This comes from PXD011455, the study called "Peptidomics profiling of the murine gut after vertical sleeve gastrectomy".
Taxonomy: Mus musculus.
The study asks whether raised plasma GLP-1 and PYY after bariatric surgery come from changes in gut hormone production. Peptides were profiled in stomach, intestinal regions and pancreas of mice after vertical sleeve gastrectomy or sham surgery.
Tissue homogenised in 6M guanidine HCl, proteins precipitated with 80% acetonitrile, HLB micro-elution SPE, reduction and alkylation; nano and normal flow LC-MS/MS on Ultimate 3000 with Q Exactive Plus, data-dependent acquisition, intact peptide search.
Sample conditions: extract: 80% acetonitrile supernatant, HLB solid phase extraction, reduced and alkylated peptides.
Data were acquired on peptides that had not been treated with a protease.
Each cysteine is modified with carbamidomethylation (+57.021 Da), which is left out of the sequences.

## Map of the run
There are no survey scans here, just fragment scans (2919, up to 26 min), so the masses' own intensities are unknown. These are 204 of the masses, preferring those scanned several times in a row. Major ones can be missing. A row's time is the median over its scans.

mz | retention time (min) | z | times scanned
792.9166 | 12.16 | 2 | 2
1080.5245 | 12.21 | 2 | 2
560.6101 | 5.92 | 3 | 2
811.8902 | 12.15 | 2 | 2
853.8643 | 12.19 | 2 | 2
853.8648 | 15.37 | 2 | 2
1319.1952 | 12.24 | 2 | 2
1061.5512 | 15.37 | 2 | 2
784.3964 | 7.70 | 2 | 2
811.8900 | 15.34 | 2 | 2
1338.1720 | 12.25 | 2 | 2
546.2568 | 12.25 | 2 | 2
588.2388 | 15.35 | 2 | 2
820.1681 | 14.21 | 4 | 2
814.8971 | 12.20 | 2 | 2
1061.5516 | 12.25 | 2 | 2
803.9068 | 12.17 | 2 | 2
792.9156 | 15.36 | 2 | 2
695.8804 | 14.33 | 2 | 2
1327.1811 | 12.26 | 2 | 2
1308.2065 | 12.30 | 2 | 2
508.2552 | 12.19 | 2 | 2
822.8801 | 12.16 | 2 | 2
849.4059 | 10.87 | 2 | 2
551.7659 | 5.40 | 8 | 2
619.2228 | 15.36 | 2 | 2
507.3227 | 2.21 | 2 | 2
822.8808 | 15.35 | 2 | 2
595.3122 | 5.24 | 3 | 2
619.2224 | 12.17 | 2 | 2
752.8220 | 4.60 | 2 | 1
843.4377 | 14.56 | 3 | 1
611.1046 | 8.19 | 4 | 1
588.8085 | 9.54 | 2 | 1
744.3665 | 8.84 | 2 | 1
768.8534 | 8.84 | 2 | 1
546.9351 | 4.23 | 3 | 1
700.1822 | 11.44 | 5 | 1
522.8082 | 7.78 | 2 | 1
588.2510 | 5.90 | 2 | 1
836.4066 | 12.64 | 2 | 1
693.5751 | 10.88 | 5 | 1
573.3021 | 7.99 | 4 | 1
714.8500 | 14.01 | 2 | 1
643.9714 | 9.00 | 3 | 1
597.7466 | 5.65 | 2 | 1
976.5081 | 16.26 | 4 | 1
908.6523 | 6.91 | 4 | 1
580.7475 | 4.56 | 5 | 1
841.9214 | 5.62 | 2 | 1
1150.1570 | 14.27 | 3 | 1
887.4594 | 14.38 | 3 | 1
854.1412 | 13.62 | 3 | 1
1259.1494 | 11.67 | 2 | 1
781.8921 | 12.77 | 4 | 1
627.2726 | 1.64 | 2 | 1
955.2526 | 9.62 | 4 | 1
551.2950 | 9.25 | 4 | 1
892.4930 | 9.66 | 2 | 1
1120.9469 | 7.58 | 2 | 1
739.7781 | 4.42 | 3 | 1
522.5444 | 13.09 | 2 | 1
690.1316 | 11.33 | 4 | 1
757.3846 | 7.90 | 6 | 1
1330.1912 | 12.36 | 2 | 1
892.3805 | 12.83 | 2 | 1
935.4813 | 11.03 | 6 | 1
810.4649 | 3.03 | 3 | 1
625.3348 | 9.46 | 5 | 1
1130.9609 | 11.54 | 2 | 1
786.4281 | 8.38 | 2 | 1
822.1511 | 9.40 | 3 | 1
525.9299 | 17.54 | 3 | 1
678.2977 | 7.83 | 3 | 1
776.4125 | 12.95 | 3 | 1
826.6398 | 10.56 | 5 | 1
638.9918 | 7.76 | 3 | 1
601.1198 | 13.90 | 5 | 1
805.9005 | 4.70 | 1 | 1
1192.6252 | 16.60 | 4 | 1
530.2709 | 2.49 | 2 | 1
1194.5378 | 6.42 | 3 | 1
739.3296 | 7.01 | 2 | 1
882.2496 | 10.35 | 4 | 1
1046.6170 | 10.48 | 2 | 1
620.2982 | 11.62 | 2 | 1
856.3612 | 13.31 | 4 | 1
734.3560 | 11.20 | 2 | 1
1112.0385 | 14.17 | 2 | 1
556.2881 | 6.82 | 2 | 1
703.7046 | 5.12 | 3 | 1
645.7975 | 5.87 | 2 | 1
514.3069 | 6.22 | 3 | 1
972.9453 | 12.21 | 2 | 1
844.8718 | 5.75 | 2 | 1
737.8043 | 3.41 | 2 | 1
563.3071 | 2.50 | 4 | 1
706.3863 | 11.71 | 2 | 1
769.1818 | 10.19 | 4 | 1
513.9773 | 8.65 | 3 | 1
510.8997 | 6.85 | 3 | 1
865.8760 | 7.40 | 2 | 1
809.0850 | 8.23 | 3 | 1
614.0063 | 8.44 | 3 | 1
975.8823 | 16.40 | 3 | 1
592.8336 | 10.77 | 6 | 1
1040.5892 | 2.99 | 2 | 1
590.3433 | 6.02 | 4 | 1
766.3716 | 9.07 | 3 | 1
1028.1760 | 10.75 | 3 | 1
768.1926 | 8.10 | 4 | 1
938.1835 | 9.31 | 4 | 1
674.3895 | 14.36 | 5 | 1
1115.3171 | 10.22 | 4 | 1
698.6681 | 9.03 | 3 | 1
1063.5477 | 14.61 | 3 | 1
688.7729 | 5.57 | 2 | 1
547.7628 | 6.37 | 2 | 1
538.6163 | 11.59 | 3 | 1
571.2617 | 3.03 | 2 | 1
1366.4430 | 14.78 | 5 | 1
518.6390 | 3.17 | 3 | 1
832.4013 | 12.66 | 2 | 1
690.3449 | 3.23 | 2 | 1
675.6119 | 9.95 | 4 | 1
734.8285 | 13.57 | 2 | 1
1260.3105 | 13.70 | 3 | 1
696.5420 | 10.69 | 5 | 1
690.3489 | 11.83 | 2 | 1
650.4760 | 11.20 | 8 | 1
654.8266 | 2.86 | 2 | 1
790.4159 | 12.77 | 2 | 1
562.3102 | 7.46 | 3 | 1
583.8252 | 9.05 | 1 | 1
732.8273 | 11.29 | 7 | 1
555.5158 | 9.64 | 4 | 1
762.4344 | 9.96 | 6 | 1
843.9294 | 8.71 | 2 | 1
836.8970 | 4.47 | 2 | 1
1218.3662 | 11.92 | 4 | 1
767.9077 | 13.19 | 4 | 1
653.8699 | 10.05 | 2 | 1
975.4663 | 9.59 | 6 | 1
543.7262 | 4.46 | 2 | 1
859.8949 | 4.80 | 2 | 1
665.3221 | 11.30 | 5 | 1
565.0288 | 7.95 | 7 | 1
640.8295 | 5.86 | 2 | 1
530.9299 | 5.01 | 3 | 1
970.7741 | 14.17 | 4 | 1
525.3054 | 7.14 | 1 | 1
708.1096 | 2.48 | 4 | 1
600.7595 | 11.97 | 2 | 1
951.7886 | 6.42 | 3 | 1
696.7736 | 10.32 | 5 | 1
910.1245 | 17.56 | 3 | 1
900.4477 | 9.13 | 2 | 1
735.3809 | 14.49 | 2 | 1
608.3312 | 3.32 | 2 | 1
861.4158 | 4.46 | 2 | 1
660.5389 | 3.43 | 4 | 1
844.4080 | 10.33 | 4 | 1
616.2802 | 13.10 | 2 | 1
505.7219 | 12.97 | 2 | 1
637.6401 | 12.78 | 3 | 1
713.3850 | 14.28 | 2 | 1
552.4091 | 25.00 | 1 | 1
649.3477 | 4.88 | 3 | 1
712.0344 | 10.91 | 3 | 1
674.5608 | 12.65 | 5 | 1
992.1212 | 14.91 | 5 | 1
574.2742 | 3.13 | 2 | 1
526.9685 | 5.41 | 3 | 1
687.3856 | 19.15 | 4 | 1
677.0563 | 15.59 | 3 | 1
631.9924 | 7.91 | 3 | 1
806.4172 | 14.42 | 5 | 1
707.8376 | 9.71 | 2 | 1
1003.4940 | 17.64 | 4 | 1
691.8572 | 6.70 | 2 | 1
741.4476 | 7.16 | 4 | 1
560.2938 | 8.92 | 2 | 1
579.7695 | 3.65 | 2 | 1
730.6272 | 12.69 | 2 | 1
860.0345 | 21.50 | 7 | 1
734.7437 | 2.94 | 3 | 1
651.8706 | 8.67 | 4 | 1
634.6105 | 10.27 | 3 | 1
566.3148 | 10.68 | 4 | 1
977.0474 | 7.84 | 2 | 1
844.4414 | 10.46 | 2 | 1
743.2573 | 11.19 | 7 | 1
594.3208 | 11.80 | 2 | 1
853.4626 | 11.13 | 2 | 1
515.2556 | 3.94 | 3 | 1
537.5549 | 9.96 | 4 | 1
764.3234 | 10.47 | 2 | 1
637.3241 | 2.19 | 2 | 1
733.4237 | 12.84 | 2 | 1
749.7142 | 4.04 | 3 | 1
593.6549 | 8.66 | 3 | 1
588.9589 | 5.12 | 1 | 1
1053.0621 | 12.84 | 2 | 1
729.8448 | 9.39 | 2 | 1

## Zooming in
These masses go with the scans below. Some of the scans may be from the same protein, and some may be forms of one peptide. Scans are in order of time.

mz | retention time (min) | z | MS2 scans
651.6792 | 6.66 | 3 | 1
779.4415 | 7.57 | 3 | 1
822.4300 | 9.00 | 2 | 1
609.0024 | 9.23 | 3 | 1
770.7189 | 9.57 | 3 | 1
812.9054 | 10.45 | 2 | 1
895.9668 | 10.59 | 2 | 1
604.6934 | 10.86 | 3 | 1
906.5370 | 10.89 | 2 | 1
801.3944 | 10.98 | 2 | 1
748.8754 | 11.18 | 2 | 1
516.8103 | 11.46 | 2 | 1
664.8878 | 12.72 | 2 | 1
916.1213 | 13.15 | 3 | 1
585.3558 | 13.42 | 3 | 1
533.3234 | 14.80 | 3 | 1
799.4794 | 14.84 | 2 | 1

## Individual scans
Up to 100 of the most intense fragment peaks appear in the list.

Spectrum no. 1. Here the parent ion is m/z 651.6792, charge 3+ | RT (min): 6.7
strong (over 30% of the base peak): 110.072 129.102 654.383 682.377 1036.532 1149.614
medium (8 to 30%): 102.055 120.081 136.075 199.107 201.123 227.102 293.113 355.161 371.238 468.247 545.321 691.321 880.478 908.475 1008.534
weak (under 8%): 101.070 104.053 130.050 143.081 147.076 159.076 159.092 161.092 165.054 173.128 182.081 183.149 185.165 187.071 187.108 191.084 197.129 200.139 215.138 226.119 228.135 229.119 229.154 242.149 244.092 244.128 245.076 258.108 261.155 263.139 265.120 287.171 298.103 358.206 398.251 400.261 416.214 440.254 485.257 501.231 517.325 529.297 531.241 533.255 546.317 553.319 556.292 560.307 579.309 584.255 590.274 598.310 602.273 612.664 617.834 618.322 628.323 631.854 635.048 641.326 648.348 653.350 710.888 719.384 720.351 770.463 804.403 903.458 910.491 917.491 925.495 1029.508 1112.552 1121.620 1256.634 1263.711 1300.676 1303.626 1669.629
Proposed sequence: RQLFHPEQLITGKEDAA
Match probability: 0.99
From: Tubulin alpha-1B chain (Tuba1b, P05213) (or a close relative)
Ions assigned: b(5) (682.377) | b(8) (1036.532) | b(9) (1149.614) | a(5) (654.383) | Imm-H (110.072) | b(7) (908.475) | int(PEQ) (355.161) | b(4) (545.321) | int(PE) (227.102) | Imm-F (120.081) | a(7) (880.478) | y(7) (691.321) | a(8) (1008.534) | Imm-E (102.055) | int(PE-CO) (199.107) | int(PEQL) (468.247) | y(2)-H2O (143.081) | b(10)++ (631.854) | int(TG) (159.076) | a(9) (1121.620) | int(TGK) (287.171) | y(6) (590.274) | y(2) (161.092) | int(DA) (187.071) | int(IT) (215.138) | Imm-Q (101.070) | int(TGKE) (416.214) | int(QL) (242.149) | y(8) (804.403) | int(IT-H2O) (197.129) | y(5) (533.255) | int(ED) (245.076) | b(3) (398.251) | y(9) (917.491) | b(12)++ (710.888) | a(4) (517.325) | y(3)-H2O (258.108)

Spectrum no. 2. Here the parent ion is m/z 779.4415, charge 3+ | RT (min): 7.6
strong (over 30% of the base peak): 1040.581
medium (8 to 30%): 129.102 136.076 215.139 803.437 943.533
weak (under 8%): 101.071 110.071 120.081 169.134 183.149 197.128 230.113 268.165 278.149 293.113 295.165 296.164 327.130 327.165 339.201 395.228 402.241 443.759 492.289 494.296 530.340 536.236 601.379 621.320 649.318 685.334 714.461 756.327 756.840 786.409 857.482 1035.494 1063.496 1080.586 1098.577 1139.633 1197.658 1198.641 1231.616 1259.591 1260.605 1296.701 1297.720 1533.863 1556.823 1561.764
Proposed sequence: KVGINYQPPTVVPGGDLAKVQR
Match probability: 0.90
From: Tubulin alpha-1B chain (Tuba1b, P05213) (or a close relative)
Ions assigned: y(10) (1040.581) | b(7) (803.437) | Imm-Y (136.076) | y(9) (943.533) | b(10)-H2O (1080.586) | y(6) (714.461) | b(11) (1197.658) | int(VP) (197.128) | int(VP-CO) (169.134) | y(15) (1533.863) | int(PGGD) (327.130) | b(10) (1098.577) | y(5) (601.379) | int(PPTV) (395.228) | int(PPTVV) (494.296) | b(7)-NH3 (786.409) | Imm-Q (101.071) | y(11) (1139.633) | y(4) (530.340) | b(3)-NH3 (268.165) | y(3) (402.241) | y(8)++ (443.759)

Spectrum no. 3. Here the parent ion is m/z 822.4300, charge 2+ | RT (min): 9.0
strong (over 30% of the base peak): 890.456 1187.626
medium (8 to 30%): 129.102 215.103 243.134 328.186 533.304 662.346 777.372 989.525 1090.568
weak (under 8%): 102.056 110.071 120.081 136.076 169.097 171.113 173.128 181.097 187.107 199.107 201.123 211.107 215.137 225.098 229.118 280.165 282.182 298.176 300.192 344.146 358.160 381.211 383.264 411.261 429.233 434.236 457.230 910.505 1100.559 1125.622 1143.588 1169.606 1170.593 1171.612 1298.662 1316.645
Proposed sequence: VDLEPTVIDEVRTGT
Match probability: 0.99
From: Tubulin alpha-1B chain (Tuba1b, P05213) (or a close relative)
Ions assigned: y(11) (1187.626) | y(8) (890.456) | y(7) (777.372) | b(3) (328.186) | b(2) (215.103) | y(6) (662.346) | y(9) (989.525) | y(10) (1090.568) | int(LE) (243.134) | y(5) (533.304) | int(PTV-H2O) (280.165) | int(TV) (201.123) | int(PT) (199.107) | int(PT-H2O) (181.097) | int(DL) (229.118) | int(DLE) (358.160) | int(PTV) (298.176) | b(4) (457.230) | y(4) (434.236) | int(PT-CO) (171.113) | a(4) (429.233) | int(DEV) (344.146) | int(LE-CO) (215.137) | y(11)-H2O (1169.606) | y(11)-NH3 (1170.593) | a(2) (187.107) | int(TV-CO) (173.128) | a(3) (300.192) | y(1)-H2O (102.056) | y(12)-H2O (1298.662) | int(PTVI) (411.261)

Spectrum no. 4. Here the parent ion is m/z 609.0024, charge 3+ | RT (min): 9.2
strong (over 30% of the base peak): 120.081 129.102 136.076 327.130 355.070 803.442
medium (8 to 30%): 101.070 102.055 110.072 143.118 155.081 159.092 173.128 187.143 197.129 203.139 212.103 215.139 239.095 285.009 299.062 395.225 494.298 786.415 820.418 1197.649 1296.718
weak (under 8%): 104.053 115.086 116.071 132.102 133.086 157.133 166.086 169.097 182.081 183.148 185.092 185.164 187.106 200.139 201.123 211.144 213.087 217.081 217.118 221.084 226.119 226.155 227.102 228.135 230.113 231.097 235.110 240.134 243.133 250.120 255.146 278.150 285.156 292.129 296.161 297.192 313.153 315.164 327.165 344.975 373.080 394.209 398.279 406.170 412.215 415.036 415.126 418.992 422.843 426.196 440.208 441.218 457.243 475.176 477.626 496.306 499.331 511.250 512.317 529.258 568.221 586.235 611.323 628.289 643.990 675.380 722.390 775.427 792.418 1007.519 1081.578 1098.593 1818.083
Relative to scan 2, the neutral mass is about 511.32 Da lighter. The peaks in common include scan 2's b(7), b(10) and b(11). Shifted by that mass: that scan's y(6) to 203.139 (y(2) here), y(10) to 529.258 (y(6) here).
Proposed sequence: KVGINYQPPTVVPGGDLA
Match probability: 0.90
From: Tubulin alpha-1B chain (Tuba1b, P05213) (or a close relative)
Ions assigned: b(7) (803.442) | Imm-Y (136.076) | b(12) (1296.718) | b(11) (1197.649) | Imm-Q (101.070) | y(2) (203.139) | b(7)-NH3 (786.415) | y(6) (529.258) | b(2)-NH3 (211.144) | b(6) (675.380) | y(6)-H2O (511.250) | b(5) (512.317) | b(10)-NH3 (1081.578) | b(10) (1098.593) | b(4) (398.279)

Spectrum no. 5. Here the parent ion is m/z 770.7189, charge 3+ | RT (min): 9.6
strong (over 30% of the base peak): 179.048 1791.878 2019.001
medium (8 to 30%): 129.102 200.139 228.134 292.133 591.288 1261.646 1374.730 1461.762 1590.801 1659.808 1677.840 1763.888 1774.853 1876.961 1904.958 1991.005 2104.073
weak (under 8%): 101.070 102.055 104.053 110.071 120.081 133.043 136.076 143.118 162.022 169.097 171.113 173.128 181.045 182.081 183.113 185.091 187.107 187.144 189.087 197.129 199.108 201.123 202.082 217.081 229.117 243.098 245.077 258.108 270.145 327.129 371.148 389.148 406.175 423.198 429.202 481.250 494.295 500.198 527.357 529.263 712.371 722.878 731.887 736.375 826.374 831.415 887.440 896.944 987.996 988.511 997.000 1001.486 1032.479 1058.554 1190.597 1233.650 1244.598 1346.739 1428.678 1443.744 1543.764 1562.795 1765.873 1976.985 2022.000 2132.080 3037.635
Proposed sequence: TRAFDQIRMAAISESNINLC
Match probability: 0.99
From: Transketolase (Tkt, P40142)
Ions assigned: b(16) (1791.878) | b(18) (2019.001) | y(1) (179.048) | a(17) (1876.961) | b(14) (1590.801) | b(5) (591.288) | a(16) (1763.888) | b(17) (1904.958) | b(12) (1374.730) | b(15) (1677.840) | b(11) (1261.646) | y(2) (292.133) | a(18) (1991.005) | int(NI) (228.134) | b(16)-NH3 (1774.853) | int(NI-CO) (200.139) | b(13) (1461.762) | Imm-F (120.081) | a(12) (1346.739) | b(19) (2132.080) | b(13)-H2O (1443.744) | Imm-C(cam) (133.043) | Imm-M (104.053) | b(18)-NH3++ (1001.486) | Imm-E (102.055) | int(IS-H2O) (183.113) | int(IS) (201.123) | int(SE) (217.081) | y(3) (406.175) | b(16)-H2O++ (887.440) | y(3)-NH3 (389.148) | a(11) (1233.650) | b(13)-NH3++ (722.878) | Imm-Q (101.070) | int(SE-CO) (189.087) | int(SN) (202.082) | int(IS-CO) (173.128)

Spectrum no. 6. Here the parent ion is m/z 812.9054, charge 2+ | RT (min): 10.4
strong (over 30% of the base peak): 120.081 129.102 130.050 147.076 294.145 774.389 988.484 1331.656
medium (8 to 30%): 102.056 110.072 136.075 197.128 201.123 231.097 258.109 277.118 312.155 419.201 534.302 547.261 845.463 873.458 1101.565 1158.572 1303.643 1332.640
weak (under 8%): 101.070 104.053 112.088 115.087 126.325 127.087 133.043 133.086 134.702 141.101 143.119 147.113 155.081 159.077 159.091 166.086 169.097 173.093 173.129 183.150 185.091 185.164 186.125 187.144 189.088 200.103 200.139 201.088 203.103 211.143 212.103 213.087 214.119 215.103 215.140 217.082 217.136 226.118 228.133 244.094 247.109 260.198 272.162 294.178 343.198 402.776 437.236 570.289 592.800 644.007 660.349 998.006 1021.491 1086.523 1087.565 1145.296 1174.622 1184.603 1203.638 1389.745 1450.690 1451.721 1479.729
Proposed sequence: RFDGALNVDLTEFQ
Match probability: 0.99
From: Tubulin alpha-1B chain (Tuba1b, P05213) (or a close relative)
Ions assigned: b(9) (988.484) | y(1) (147.076) | y(2) (294.145) | Imm-F (120.081) | b(7) (774.389) | y(1)-NH3 (130.050) | b(12) (1331.656) | b(8) (873.458) | b(3) (419.201) | a(8) (845.463) | Imm-E (102.056) | b(10) (1101.565) | y(2)-NH3 (277.118) | b(5) (547.261) | int(TE) (231.097) | int(LT-H2O) (197.128) | Imm-Q (101.070) | b(6) (660.349) | int(LT) (215.140) | y(13)-H2O (1450.690) | b(11)-H2O (1184.603) | int(TE-CO) (203.103) | int(LN) (228.133) | b(8)++ (437.236) | int(LN-CO) (200.139) | int(TE-H2O) (213.087) | int(DGA) (244.094) | b(11)-H2O++ (592.800) | int(NV) (214.119) | int(NV-CO) (186.125) | Imm-R-NH3 (112.088) | int(LT-CO) (187.144) | int(VD) (215.103)

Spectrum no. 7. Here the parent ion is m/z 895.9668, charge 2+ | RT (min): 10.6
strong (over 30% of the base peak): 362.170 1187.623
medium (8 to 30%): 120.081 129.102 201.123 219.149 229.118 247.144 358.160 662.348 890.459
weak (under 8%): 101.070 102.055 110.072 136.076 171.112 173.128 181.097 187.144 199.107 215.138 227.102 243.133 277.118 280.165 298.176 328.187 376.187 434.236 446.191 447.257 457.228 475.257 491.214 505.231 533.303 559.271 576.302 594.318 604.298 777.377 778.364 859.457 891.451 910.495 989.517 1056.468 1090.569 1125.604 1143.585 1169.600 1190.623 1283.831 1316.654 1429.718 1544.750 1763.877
Against scan 3, the neutral mass is about 147.07 Da heavier. Recurring here: that scan's y(4), y(5), y(6), y(7), y(8), y(9), y(10) and y(11). Shifted by that mass: scan 3's b(2) to 362.170 (b(3) here), b(3) to 475.257 (b(4) here), b(4) to 604.298 (b(5) here).
Proposed sequence: FVDLEPTVIDEVRTGT
Match probability: 0.99
From: Tubulin alpha-1B chain (Tuba1b, P05213) (or a close relative)
Ions assigned: y(11) (1187.623) | b(3) (362.170) | Imm-F (120.081) | a(2) (219.149) | int(DLE) (358.160) | y(6) (662.348) | int(TV) (201.123) | b(2) (247.144) | int(DL) (229.118) | y(8) (890.459) | y(14) (1544.750) | y(12) (1316.654) | y(7) (777.377) | y(5) (533.303) | a(4) (447.257) | y(11)-H2O (1169.600) | y(9) (989.517) | int(LE) (243.133) | b(4) (475.257) | int(PT) (199.107) | int(TV-CO) (173.128) | int(LE-CO) (215.138) | int(VDL) (328.187) | y(10) (1090.569) | y(11)++ (594.318) | b(5) (604.298) | int(PT-CO) (171.112) | int(PTV) (298.176) | a(5) (576.302) | y(4) (434.236) | y(1)-H2O (102.055) | int(EP) (227.102) | int(PT-H2O) (181.097) | int(PTV-H2O) (280.165) | int(VDLE) (457.228)

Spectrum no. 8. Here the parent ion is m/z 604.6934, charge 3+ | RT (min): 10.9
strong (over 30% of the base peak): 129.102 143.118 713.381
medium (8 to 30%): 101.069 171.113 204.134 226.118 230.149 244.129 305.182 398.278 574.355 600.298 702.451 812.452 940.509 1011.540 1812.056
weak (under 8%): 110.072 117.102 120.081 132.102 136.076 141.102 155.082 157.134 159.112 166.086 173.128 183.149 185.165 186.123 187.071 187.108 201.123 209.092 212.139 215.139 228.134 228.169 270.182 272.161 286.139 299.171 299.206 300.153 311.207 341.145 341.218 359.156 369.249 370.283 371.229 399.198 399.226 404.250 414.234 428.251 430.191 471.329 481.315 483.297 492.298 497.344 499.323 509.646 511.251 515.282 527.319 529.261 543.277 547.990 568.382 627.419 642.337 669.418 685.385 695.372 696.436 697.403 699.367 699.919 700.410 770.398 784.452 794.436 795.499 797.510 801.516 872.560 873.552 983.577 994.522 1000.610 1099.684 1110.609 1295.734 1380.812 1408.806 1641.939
Proposed sequence: GIDKDAIVQAVKGLVTKG
Match probability: 0.99
From: Transketolase (Tkt, P40142)
Ions assigned: a(2) (143.118) | b(7) (713.381) | int(TK) (230.149) | b(8) (812.452) | y(2) (204.134) | parent (1812.056) | y(7) (702.451) | b(6) (600.298) | y(6) (574.355) | y(3) (305.182) | b(10) (1011.540) | int(DK) (244.129) | b(2) (171.113) | b(9) (940.509) | int(VKGL) (398.278) | Imm-Q (101.069) | y(5)-H2O (499.323) | b(11) (1110.609) | b(5) (529.261) | y(10) (1000.610) | y(8) (801.516) | b(13) (1295.734) | a(7) (685.385) | y(9) (872.560) | y(2)-NH3 (187.108) | y(14)-H2O (1380.812) | y(16) (1641.939) | y(11) (1099.684) | int(VQ) (228.134) | int(DAI) (300.153) | int(TK-H2O) (212.139) | int(DKDA) (430.191) | int(GLVT) (371.229) | int(VQA) (299.171) | y(14)++ (699.919) | b(5)-H2O (511.251) | y(4) (404.250) | b(7)-H2O (695.372) | b(14) (1408.806) | int(GLV) (270.182) | int(DKD) (359.156) | b(3) (286.139) | int(DA) (187.071) | int(KDAI) (428.251) | a(8) (784.452) | int(VK) (228.169) | y(2)-H2O (186.123) | y(10)-NH3++ (492.298) | int(IVQ) (341.218) | int(DAIV) (399.226) | b(4) (414.234) | int(AVK) (299.206) | y(16)+++ (547.990) | int(VT) (201.123) | b(10)-NH3 (994.522) | int(VT-CO) (173.128) | y(15)+++ (509.646) | b(8)-H2O (794.436)

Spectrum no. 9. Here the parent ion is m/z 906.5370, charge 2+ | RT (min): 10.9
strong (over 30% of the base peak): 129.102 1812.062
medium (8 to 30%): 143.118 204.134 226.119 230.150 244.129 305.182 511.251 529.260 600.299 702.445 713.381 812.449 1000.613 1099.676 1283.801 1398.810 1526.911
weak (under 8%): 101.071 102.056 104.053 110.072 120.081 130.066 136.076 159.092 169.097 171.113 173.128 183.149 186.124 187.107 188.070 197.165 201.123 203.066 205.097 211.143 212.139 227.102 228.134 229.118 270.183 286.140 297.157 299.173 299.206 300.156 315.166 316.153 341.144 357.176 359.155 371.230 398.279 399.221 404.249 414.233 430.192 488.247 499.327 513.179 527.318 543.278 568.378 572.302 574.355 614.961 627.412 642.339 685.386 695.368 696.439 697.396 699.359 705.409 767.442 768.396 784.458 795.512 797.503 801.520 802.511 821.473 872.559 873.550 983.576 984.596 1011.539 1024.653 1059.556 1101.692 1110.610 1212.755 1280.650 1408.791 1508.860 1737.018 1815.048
The same neutral mass as scan 8, in a different charge state and at about the same time. Shared peaks include scan 8's y(3), y(4), y(6), y(7), y(8), y(9), y(10) and y(11).
Proposed sequence: GIDKDAIVQAVKGLVTKG
Match probability: 0.99
From: Transketolase (Tkt, P40142)
Ions assigned: parent (1812.062) | y(11) (1099.676) | b(6) (600.299) | b(5) (529.260) | int(DK) (244.129) | y(3) (305.182) | b(7) (713.381) | y(14) (1398.810) | y(10) (1000.613) | y(15) (1526.911) | y(7) (702.445) | b(8) (812.449) | int(TK) (230.150) | a(2) (143.118) | y(2) (204.134) | y(13) (1283.801) | b(5)-H2O (511.251) | b(11) (1110.610) | y(12) (1212.755) | y(6) (574.355) | y(9) (872.559) | b(2) (171.113) | Imm-Q (101.071) | a(7) (685.386) | y(4) (404.249) | y(10)-NH3 (983.576) | b(14) (1408.791) | b(3) (286.140) | y(2)-NH3 (187.107) | int(VT) (201.123) | b(17) (1737.018) | int(VQ) (228.134) | int(VT-CO) (173.128) | y(5)-H2O (499.327) | y(8) (801.520) | a(6) (572.302) | int(DKD) (359.155) | b(7)-H2O (695.368) | b(10) (1011.539) | a(8) (784.458) | b(4) (414.233) | int(DAI) (300.156) | y(16)++ (821.473) | int(KDA) (315.166) | int(DKDA) (430.192) | int(GLVT) (371.230) | int(ID) (229.118) | int(DAIV) (399.221) | int(AVK) (299.206) | int(TK-H2O) (212.139) | y(2)-H2O (186.124)

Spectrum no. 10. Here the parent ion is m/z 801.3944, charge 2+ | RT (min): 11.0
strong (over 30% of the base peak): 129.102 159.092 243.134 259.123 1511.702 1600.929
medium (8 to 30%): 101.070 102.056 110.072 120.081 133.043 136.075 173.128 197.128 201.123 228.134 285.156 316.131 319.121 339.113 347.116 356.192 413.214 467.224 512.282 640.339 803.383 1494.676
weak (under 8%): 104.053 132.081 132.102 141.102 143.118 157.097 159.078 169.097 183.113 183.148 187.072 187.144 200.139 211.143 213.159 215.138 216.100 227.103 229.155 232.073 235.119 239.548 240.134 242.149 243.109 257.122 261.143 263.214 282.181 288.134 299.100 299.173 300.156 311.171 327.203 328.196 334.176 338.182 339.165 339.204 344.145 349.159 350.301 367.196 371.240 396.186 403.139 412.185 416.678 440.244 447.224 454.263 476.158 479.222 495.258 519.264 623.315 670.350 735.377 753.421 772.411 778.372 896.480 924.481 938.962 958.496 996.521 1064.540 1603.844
Proposed sequence: VGQAGVQIGNACWEL
Match probability: 0.99
From: Tubulin alpha-1B chain (Tuba1b, P05213) (or a close relative)
Ions assigned: Imm-W (159.092) | a(2) (129.102) | y(2)-H2O (243.134) | b(3) (285.156) | Imm-C(cam) (133.043) | b(7) (640.339) | b(6) (512.282) | Imm-Q (101.070) | int(AGV) (228.134) | b(4) (356.192) | b(5) (413.214) | Imm-E (102.056) | b(8) (753.421) | int(GNA) (243.109) | b(5)-NH3 (396.186) | b(7)-NH3 (623.315) | b(10) (924.481) | int(CWE) (476.158) | y(1) (132.102) | b(2) (157.097) | b(4)-NH3 (339.165) | int(QIG) (299.173) | b(6)-NH3 (495.258) | int(GNAC) (403.139) | y(2) (261.143) | a(4) (328.196) | y(3) (447.224) | int(GQA) (257.122) | b(4)-H2O (338.182)

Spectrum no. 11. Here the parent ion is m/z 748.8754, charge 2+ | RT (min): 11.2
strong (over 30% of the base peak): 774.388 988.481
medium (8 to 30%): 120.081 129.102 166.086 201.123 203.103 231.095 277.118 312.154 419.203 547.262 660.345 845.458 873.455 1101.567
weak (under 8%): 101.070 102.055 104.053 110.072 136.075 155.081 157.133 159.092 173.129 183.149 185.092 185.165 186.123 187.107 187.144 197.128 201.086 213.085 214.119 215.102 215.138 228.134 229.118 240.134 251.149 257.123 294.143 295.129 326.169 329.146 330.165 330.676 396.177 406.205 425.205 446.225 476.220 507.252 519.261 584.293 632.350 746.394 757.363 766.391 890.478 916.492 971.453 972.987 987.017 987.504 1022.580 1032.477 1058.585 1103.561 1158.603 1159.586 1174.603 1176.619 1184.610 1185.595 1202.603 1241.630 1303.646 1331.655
Relative to scan 6, the neutral mass is about 128.06 Da lighter. Recurring here: scan 6's b(3), b(5), b(6), b(7), b(8), b(9), b(10) and b(12). Shifted by that mass: scan 6's y(2) to 166.086 (y(1) here).
Proposed sequence: RFDGALNVDLTEF
Match probability: 0.99
From: Tubulin alpha-1B chain (Tuba1b, P05213) (or a close relative)
Ions assigned: b(9) (988.481) | b(7) (774.388) | y(2)-H2O (277.118) | b(8) (873.455) | Imm-F (120.081) | b(5) (547.262) | b(6) (660.345) | int(TE) (231.095) | a(8) (845.458) | y(1) (166.086) | b(3) (419.203) | b(10) (1101.567) | int(DLT-H2O) (312.154) | int(TE-CO) (203.103) | int(DL-CO) (201.123) | Imm-E (102.055) | b(11)-NH3 (1185.595) | b(11) (1202.603) | b(9)-NH3 (971.453) | int(LT-H2O) (197.128) | b(11)-H2O (1184.610) | int(VD) (215.102) | int(LT) (215.138) | a(6) (632.350) | int(NVD) (329.146) | b(7)-NH3 (757.363) | int(DL) (229.118) | y(2) (295.129) | int(NV) (214.119) | int(TE-H2O) (213.085) | int(LN) (228.134) | int(DLT) (330.165) | b(6)++ (330.676) | int(NV-CO) (186.123) | int(VD-CO) (187.107) | int(LT-CO) (187.144) | b(12) (1331.655) | b(4) (476.220) | a(7) (746.394) | y(3) (396.177)

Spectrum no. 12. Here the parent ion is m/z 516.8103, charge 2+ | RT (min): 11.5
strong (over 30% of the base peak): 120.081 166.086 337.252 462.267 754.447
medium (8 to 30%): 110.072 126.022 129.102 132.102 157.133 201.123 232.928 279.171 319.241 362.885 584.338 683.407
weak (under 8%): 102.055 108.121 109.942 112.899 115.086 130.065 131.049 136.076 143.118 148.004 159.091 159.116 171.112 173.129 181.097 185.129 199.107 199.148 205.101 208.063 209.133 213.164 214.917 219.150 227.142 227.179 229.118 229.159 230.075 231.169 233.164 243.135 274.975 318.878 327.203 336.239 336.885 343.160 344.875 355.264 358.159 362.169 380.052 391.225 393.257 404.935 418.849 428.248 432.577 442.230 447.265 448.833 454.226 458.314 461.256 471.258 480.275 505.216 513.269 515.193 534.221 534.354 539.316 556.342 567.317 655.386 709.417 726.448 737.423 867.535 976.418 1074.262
Proposed sequence: KLDNLVAIF
Match probability: 0.90
From: Transketolase (Tkt, P40142)
Ions assigned: Imm-F (120.081) | y(1) (166.086) | b(7) (754.447) | b(5) (584.338) | b(6) (683.407) | y(2) (279.171) | b(5)-NH3 (567.317) | b(7)-NH3 (737.423) | a(5) (556.342) | int(LDN) (343.160) | a(7) (726.448) | b(8) (867.535) | int(DNLV) (442.230) | b(4)-NH3 (454.226) | b(4) (471.258) | int(NLV) (327.203)

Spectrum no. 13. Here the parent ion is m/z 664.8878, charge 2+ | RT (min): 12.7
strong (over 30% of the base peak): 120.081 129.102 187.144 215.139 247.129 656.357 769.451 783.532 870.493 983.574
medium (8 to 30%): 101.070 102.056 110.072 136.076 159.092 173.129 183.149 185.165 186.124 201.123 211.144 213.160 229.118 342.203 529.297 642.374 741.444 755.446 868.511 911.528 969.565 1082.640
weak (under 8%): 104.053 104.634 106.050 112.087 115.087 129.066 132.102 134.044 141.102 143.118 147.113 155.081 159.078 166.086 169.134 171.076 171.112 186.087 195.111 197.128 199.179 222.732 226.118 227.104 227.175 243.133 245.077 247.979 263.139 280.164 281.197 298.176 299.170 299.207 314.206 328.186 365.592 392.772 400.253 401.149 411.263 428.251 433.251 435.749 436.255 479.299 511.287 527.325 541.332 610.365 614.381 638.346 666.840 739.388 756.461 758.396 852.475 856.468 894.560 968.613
Proposed sequence: TIGKEIIDLVLD
Match probability: 0.99
From: Tubulin alpha-1B chain (Tuba1b, P05213) (or a close relative)
Ions assigned: b(8) (870.493) | y(2) (247.129) | b(9) (983.574) | a(2) (187.144) | b(2) (215.139) | b(10) (1082.640) | int(LV-CO) (185.165) | y(2)-H2O (229.118) | int(LV) (213.160) | b(6) (642.374) | int(GK) (186.124) | b(5) (529.297) | Imm-E (102.056) | int(IID) (342.203) | b(8)-H2O (852.475) | a(6) (614.381) | int(II-CO) (199.179) | int(IGKE) (428.251) | b(2)-H2O (197.128) | y(3)-H2O (328.186) | int(IG) (171.112) | int(IG-CO) (143.118) | int(IGK) (299.207) | int(EI) (243.133) | b(8)++ (435.749) | b(5)-H2O (511.287) | b(4) (400.253) | y(1) (134.044) | int(II) (227.175)

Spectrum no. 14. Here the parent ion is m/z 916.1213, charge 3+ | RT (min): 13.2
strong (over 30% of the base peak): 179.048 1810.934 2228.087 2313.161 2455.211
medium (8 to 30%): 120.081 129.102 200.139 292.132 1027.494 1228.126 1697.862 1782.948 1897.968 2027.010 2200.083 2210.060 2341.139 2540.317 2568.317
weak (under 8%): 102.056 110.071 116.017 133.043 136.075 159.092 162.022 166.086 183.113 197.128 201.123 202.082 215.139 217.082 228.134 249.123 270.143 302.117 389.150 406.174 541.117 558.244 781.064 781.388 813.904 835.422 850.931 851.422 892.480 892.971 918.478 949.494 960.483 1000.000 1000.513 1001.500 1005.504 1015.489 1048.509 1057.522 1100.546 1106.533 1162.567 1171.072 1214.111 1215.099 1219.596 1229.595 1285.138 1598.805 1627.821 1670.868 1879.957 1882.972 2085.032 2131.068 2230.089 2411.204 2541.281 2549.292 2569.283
Relative to scan 5, this peptide measures about 436.21 Da heavier. Recurring here: scan 5's y(1), y(2) and y(3). Moved by the same mass: that scan's b(5) to 1027.494 (b(9) here), b(11) to 1697.862 (b(15) here), b(12) to 1810.934 (b(16) here), b(13) to 1897.968 (b(17) here), b(14) to 2027.010 (b(18) here).
Proposed sequence: AAFFTRAFDQIRMAAISESNINLC
Match probability: 0.90
From: Transketolase (Tkt, P40142)
Ions assigned: b(20) (2228.087) | a(21) (2313.161) | y(1) (179.048) | b(22) (2455.211) | b(16) (1810.934) | b(18) (2027.010) | b(15) (1697.862) | a(20) (2200.083) | b(9) (1027.494) | y(2) (292.132) | b(17) (1897.968) | b(23) (2568.317) | Imm-F (120.081) | b(22)++ (1228.126) | a(16) (1782.948) | int(NI-CO) (200.139) | b(21) (2341.139) | b(20)-H2O (2210.060) | int(NI) (228.134) | b(17)-H2O (1879.957) | b(19)++ (1057.522) | Imm-C(cam) (133.043) | b(19)-H2O++ (1048.509) | b(22)-NH3++ (1219.596) | int(SN) (202.082) | b(14)++ (813.904) | int(IS-H2O) (183.113) | y(3) (406.174) | int(SE) (217.082) | Imm-E (102.056) | y(3)-NH3 (389.150) | b(18)-NH3++ (1005.504) | b(21)-NH3++ (1162.567) | b(21)++ (1171.072) | int(FT) (249.123) | y(15)-H2O++ (851.422) | b(17)++ (949.494) | int(IS) (201.123)

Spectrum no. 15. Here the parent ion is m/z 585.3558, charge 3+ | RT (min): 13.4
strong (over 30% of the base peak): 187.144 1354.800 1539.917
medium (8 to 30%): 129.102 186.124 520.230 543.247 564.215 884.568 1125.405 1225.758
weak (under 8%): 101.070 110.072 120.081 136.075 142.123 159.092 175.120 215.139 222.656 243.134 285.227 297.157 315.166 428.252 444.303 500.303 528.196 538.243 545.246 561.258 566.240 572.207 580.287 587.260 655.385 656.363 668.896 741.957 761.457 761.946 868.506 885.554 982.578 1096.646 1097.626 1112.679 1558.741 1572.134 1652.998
Proposed sequence: TIGKEIIDLVLDRIR
Match probability: 0.99
From: Tubulin alpha-1B chain (Tuba1b, P05213) (or a close relative)
Ions assigned: y(13) (1539.917) | a(2) (187.144) | y(11) (1354.800) | y(7) (884.568) | y(10) (1225.758) | int(GK) (186.124) | y(9) (1112.679) | y(3) (444.303) | b(2) (215.139) | y(1) (175.120) | y(3)++ (222.656) | y(13)-H2O++ (761.457) | y(14) (1652.998) | y(11)-H2O++ (668.896) | y(5)-NH3 (655.385) | y(8)-NH3 (982.578) | y(13)-NH3++ (761.946) | int(IGKE) (428.252) | int(GKE) (315.166) | y(12)++ (741.957) | int(GKE-H2O) (297.157) | int(EI) (243.134) | y(8)++ (500.303)

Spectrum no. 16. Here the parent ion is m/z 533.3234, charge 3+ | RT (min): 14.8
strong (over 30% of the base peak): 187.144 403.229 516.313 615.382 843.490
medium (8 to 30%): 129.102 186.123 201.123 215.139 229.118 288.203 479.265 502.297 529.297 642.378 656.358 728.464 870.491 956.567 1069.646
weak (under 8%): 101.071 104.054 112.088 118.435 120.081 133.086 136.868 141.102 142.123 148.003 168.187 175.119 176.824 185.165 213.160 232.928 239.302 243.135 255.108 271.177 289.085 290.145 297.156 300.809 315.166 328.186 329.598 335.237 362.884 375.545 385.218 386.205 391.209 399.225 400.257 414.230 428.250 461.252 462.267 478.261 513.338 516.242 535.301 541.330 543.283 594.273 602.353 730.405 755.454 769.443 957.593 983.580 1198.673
Relative to scan 15, the neutral mass is about 156.10 Da lighter. Recurring here: that scan's b(2). Moved by the same mass: scan 15's y(3) to 288.203 (y(2) here), y(7) to 728.464 (y(6) here), y(9) to 956.567 (y(8) here), y(10) to 1069.646 (y(9) here).
Proposed sequence: TIGKEIIDLVLDRI
Match probability: 0.99
From: Tubulin alpha-1B chain (Tuba1b, P05213) (or a close relative)
Ions assigned: y(4) (516.313) | a(2) (187.144) | y(5) (615.382) | y(3) (403.229) | y(7) (843.490) | y(6) (728.464) | y(2) (288.203) | b(8) (870.491) | b(6) (642.378) | int(GK) (186.123) | b(2) (215.139) | y(9) (1069.646) | b(5) (529.297) | int(ID) (229.118) | int(ID-CO) (201.123) | y(8) (956.567) | int(IGKE) (428.250) | int(GKE) (315.166) | int(LV-CO) (185.165) | int(GKE-H2O) (297.156) | b(4) (400.257) | b(9) (983.580) | y(2)-NH3 (271.177) | b(7) (755.454) | int(DLV) (328.186) | y(3)-NH3 (386.205) | int(LV) (213.160) | y(3)-H2O (385.218) | Imm-R-NH3 (112.088) | int(EI) (243.135)

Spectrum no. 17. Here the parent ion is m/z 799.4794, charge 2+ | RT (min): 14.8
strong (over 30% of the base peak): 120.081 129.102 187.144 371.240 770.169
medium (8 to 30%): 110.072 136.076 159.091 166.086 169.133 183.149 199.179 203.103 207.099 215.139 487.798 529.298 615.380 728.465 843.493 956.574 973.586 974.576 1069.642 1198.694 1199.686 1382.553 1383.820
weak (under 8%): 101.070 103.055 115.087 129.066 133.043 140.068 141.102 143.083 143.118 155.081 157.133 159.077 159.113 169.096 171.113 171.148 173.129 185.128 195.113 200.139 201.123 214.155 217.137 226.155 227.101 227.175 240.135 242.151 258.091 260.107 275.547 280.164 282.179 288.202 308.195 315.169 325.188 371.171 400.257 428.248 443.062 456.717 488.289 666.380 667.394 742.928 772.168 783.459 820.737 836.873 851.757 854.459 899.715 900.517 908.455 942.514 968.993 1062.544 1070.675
Same neutral mass as scan 16, in a different charge state and at about the same time. Shared peaks include that scan's b(4), b(5), y(2), y(5), y(6), y(7), y(8) and y(9).
Proposed sequence: TIGKEIIDLVLDRI
Match probability: 0.99
From: Tubulin alpha-1B chain (Tuba1b, P05213) (or a close relative)
Ions assigned: a(2) (187.144) | y(7) (843.493) | y(8) (956.574) | y(9) (1069.642) | b(2) (215.139) | y(6) (728.465) | y(10) (1198.694) | y(12) (1383.820) | b(5) (529.298) | y(5) (615.380) | y(2) (288.202) | int(IGKE) (428.248) | b(4) (400.257)

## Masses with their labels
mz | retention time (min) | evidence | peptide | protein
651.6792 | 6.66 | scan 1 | RQLFHPEQLITGKEDAA | Tuba1b (or a close relative)
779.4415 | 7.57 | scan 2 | KVGINYQPPTVVPGGDLAKVQR | Tuba1b (or a close relative)
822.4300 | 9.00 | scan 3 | VDLEPTVIDEVRTGT | Tuba1b (or a close relative)
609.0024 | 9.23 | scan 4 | KVGINYQPPTVVPGGDLA | Tuba1b (or a close relative)
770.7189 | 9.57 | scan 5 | TRAFDQIRMAAISESNINLC | Tkt
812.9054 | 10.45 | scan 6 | RFDGALNVDLTEFQ | Tuba1b (or a close relative)
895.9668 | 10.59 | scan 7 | FVDLEPTVIDEVRTGT | Tuba1b (or a close relative)
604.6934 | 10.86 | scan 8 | GIDKDAIVQAVKGLVTKG | Tkt
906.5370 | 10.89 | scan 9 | GIDKDAIVQAVKGLVTKG | Tkt
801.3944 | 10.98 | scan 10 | VGQAGVQIGNACWEL | Tuba1b (or a close relative)
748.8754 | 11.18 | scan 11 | RFDGALNVDLTEF | Tuba1b (or a close relative)
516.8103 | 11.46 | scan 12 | KLDNLVAIF | Tkt
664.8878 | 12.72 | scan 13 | TIGKEIIDLVLD | Tuba1b (or a close relative)
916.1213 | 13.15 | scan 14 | AAFFTRAFDQIRMAAISESNINLC | Tkt
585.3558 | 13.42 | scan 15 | TIGKEIIDLVLDRIR | Tuba1b (or a close relative)
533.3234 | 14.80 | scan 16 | TIGKEIIDLVLDRI | Tuba1b (or a close relative)
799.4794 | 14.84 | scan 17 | TIGKEIIDLVLDRI | Tuba1b (or a close relative)

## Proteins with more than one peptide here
- Scans 1, 2, 3, 4, 6, 7, 10, 11, 13, 15, 16 and 17: 11 peptides of Tubulin alpha-1B chain (Tuba1b, P05213). These scans cover residues 9-23, 67-82, 84-100, 109-123, 243-256 and 352-373 of its 451 residues. Each could also come from a close relative.
- Scans 5, 8, 9, 12 and 14: 4 peptides of Transketolase (Tkt, P40142). These scans cover residues 174-182, 390-413 and 606-623 of its 623 residues.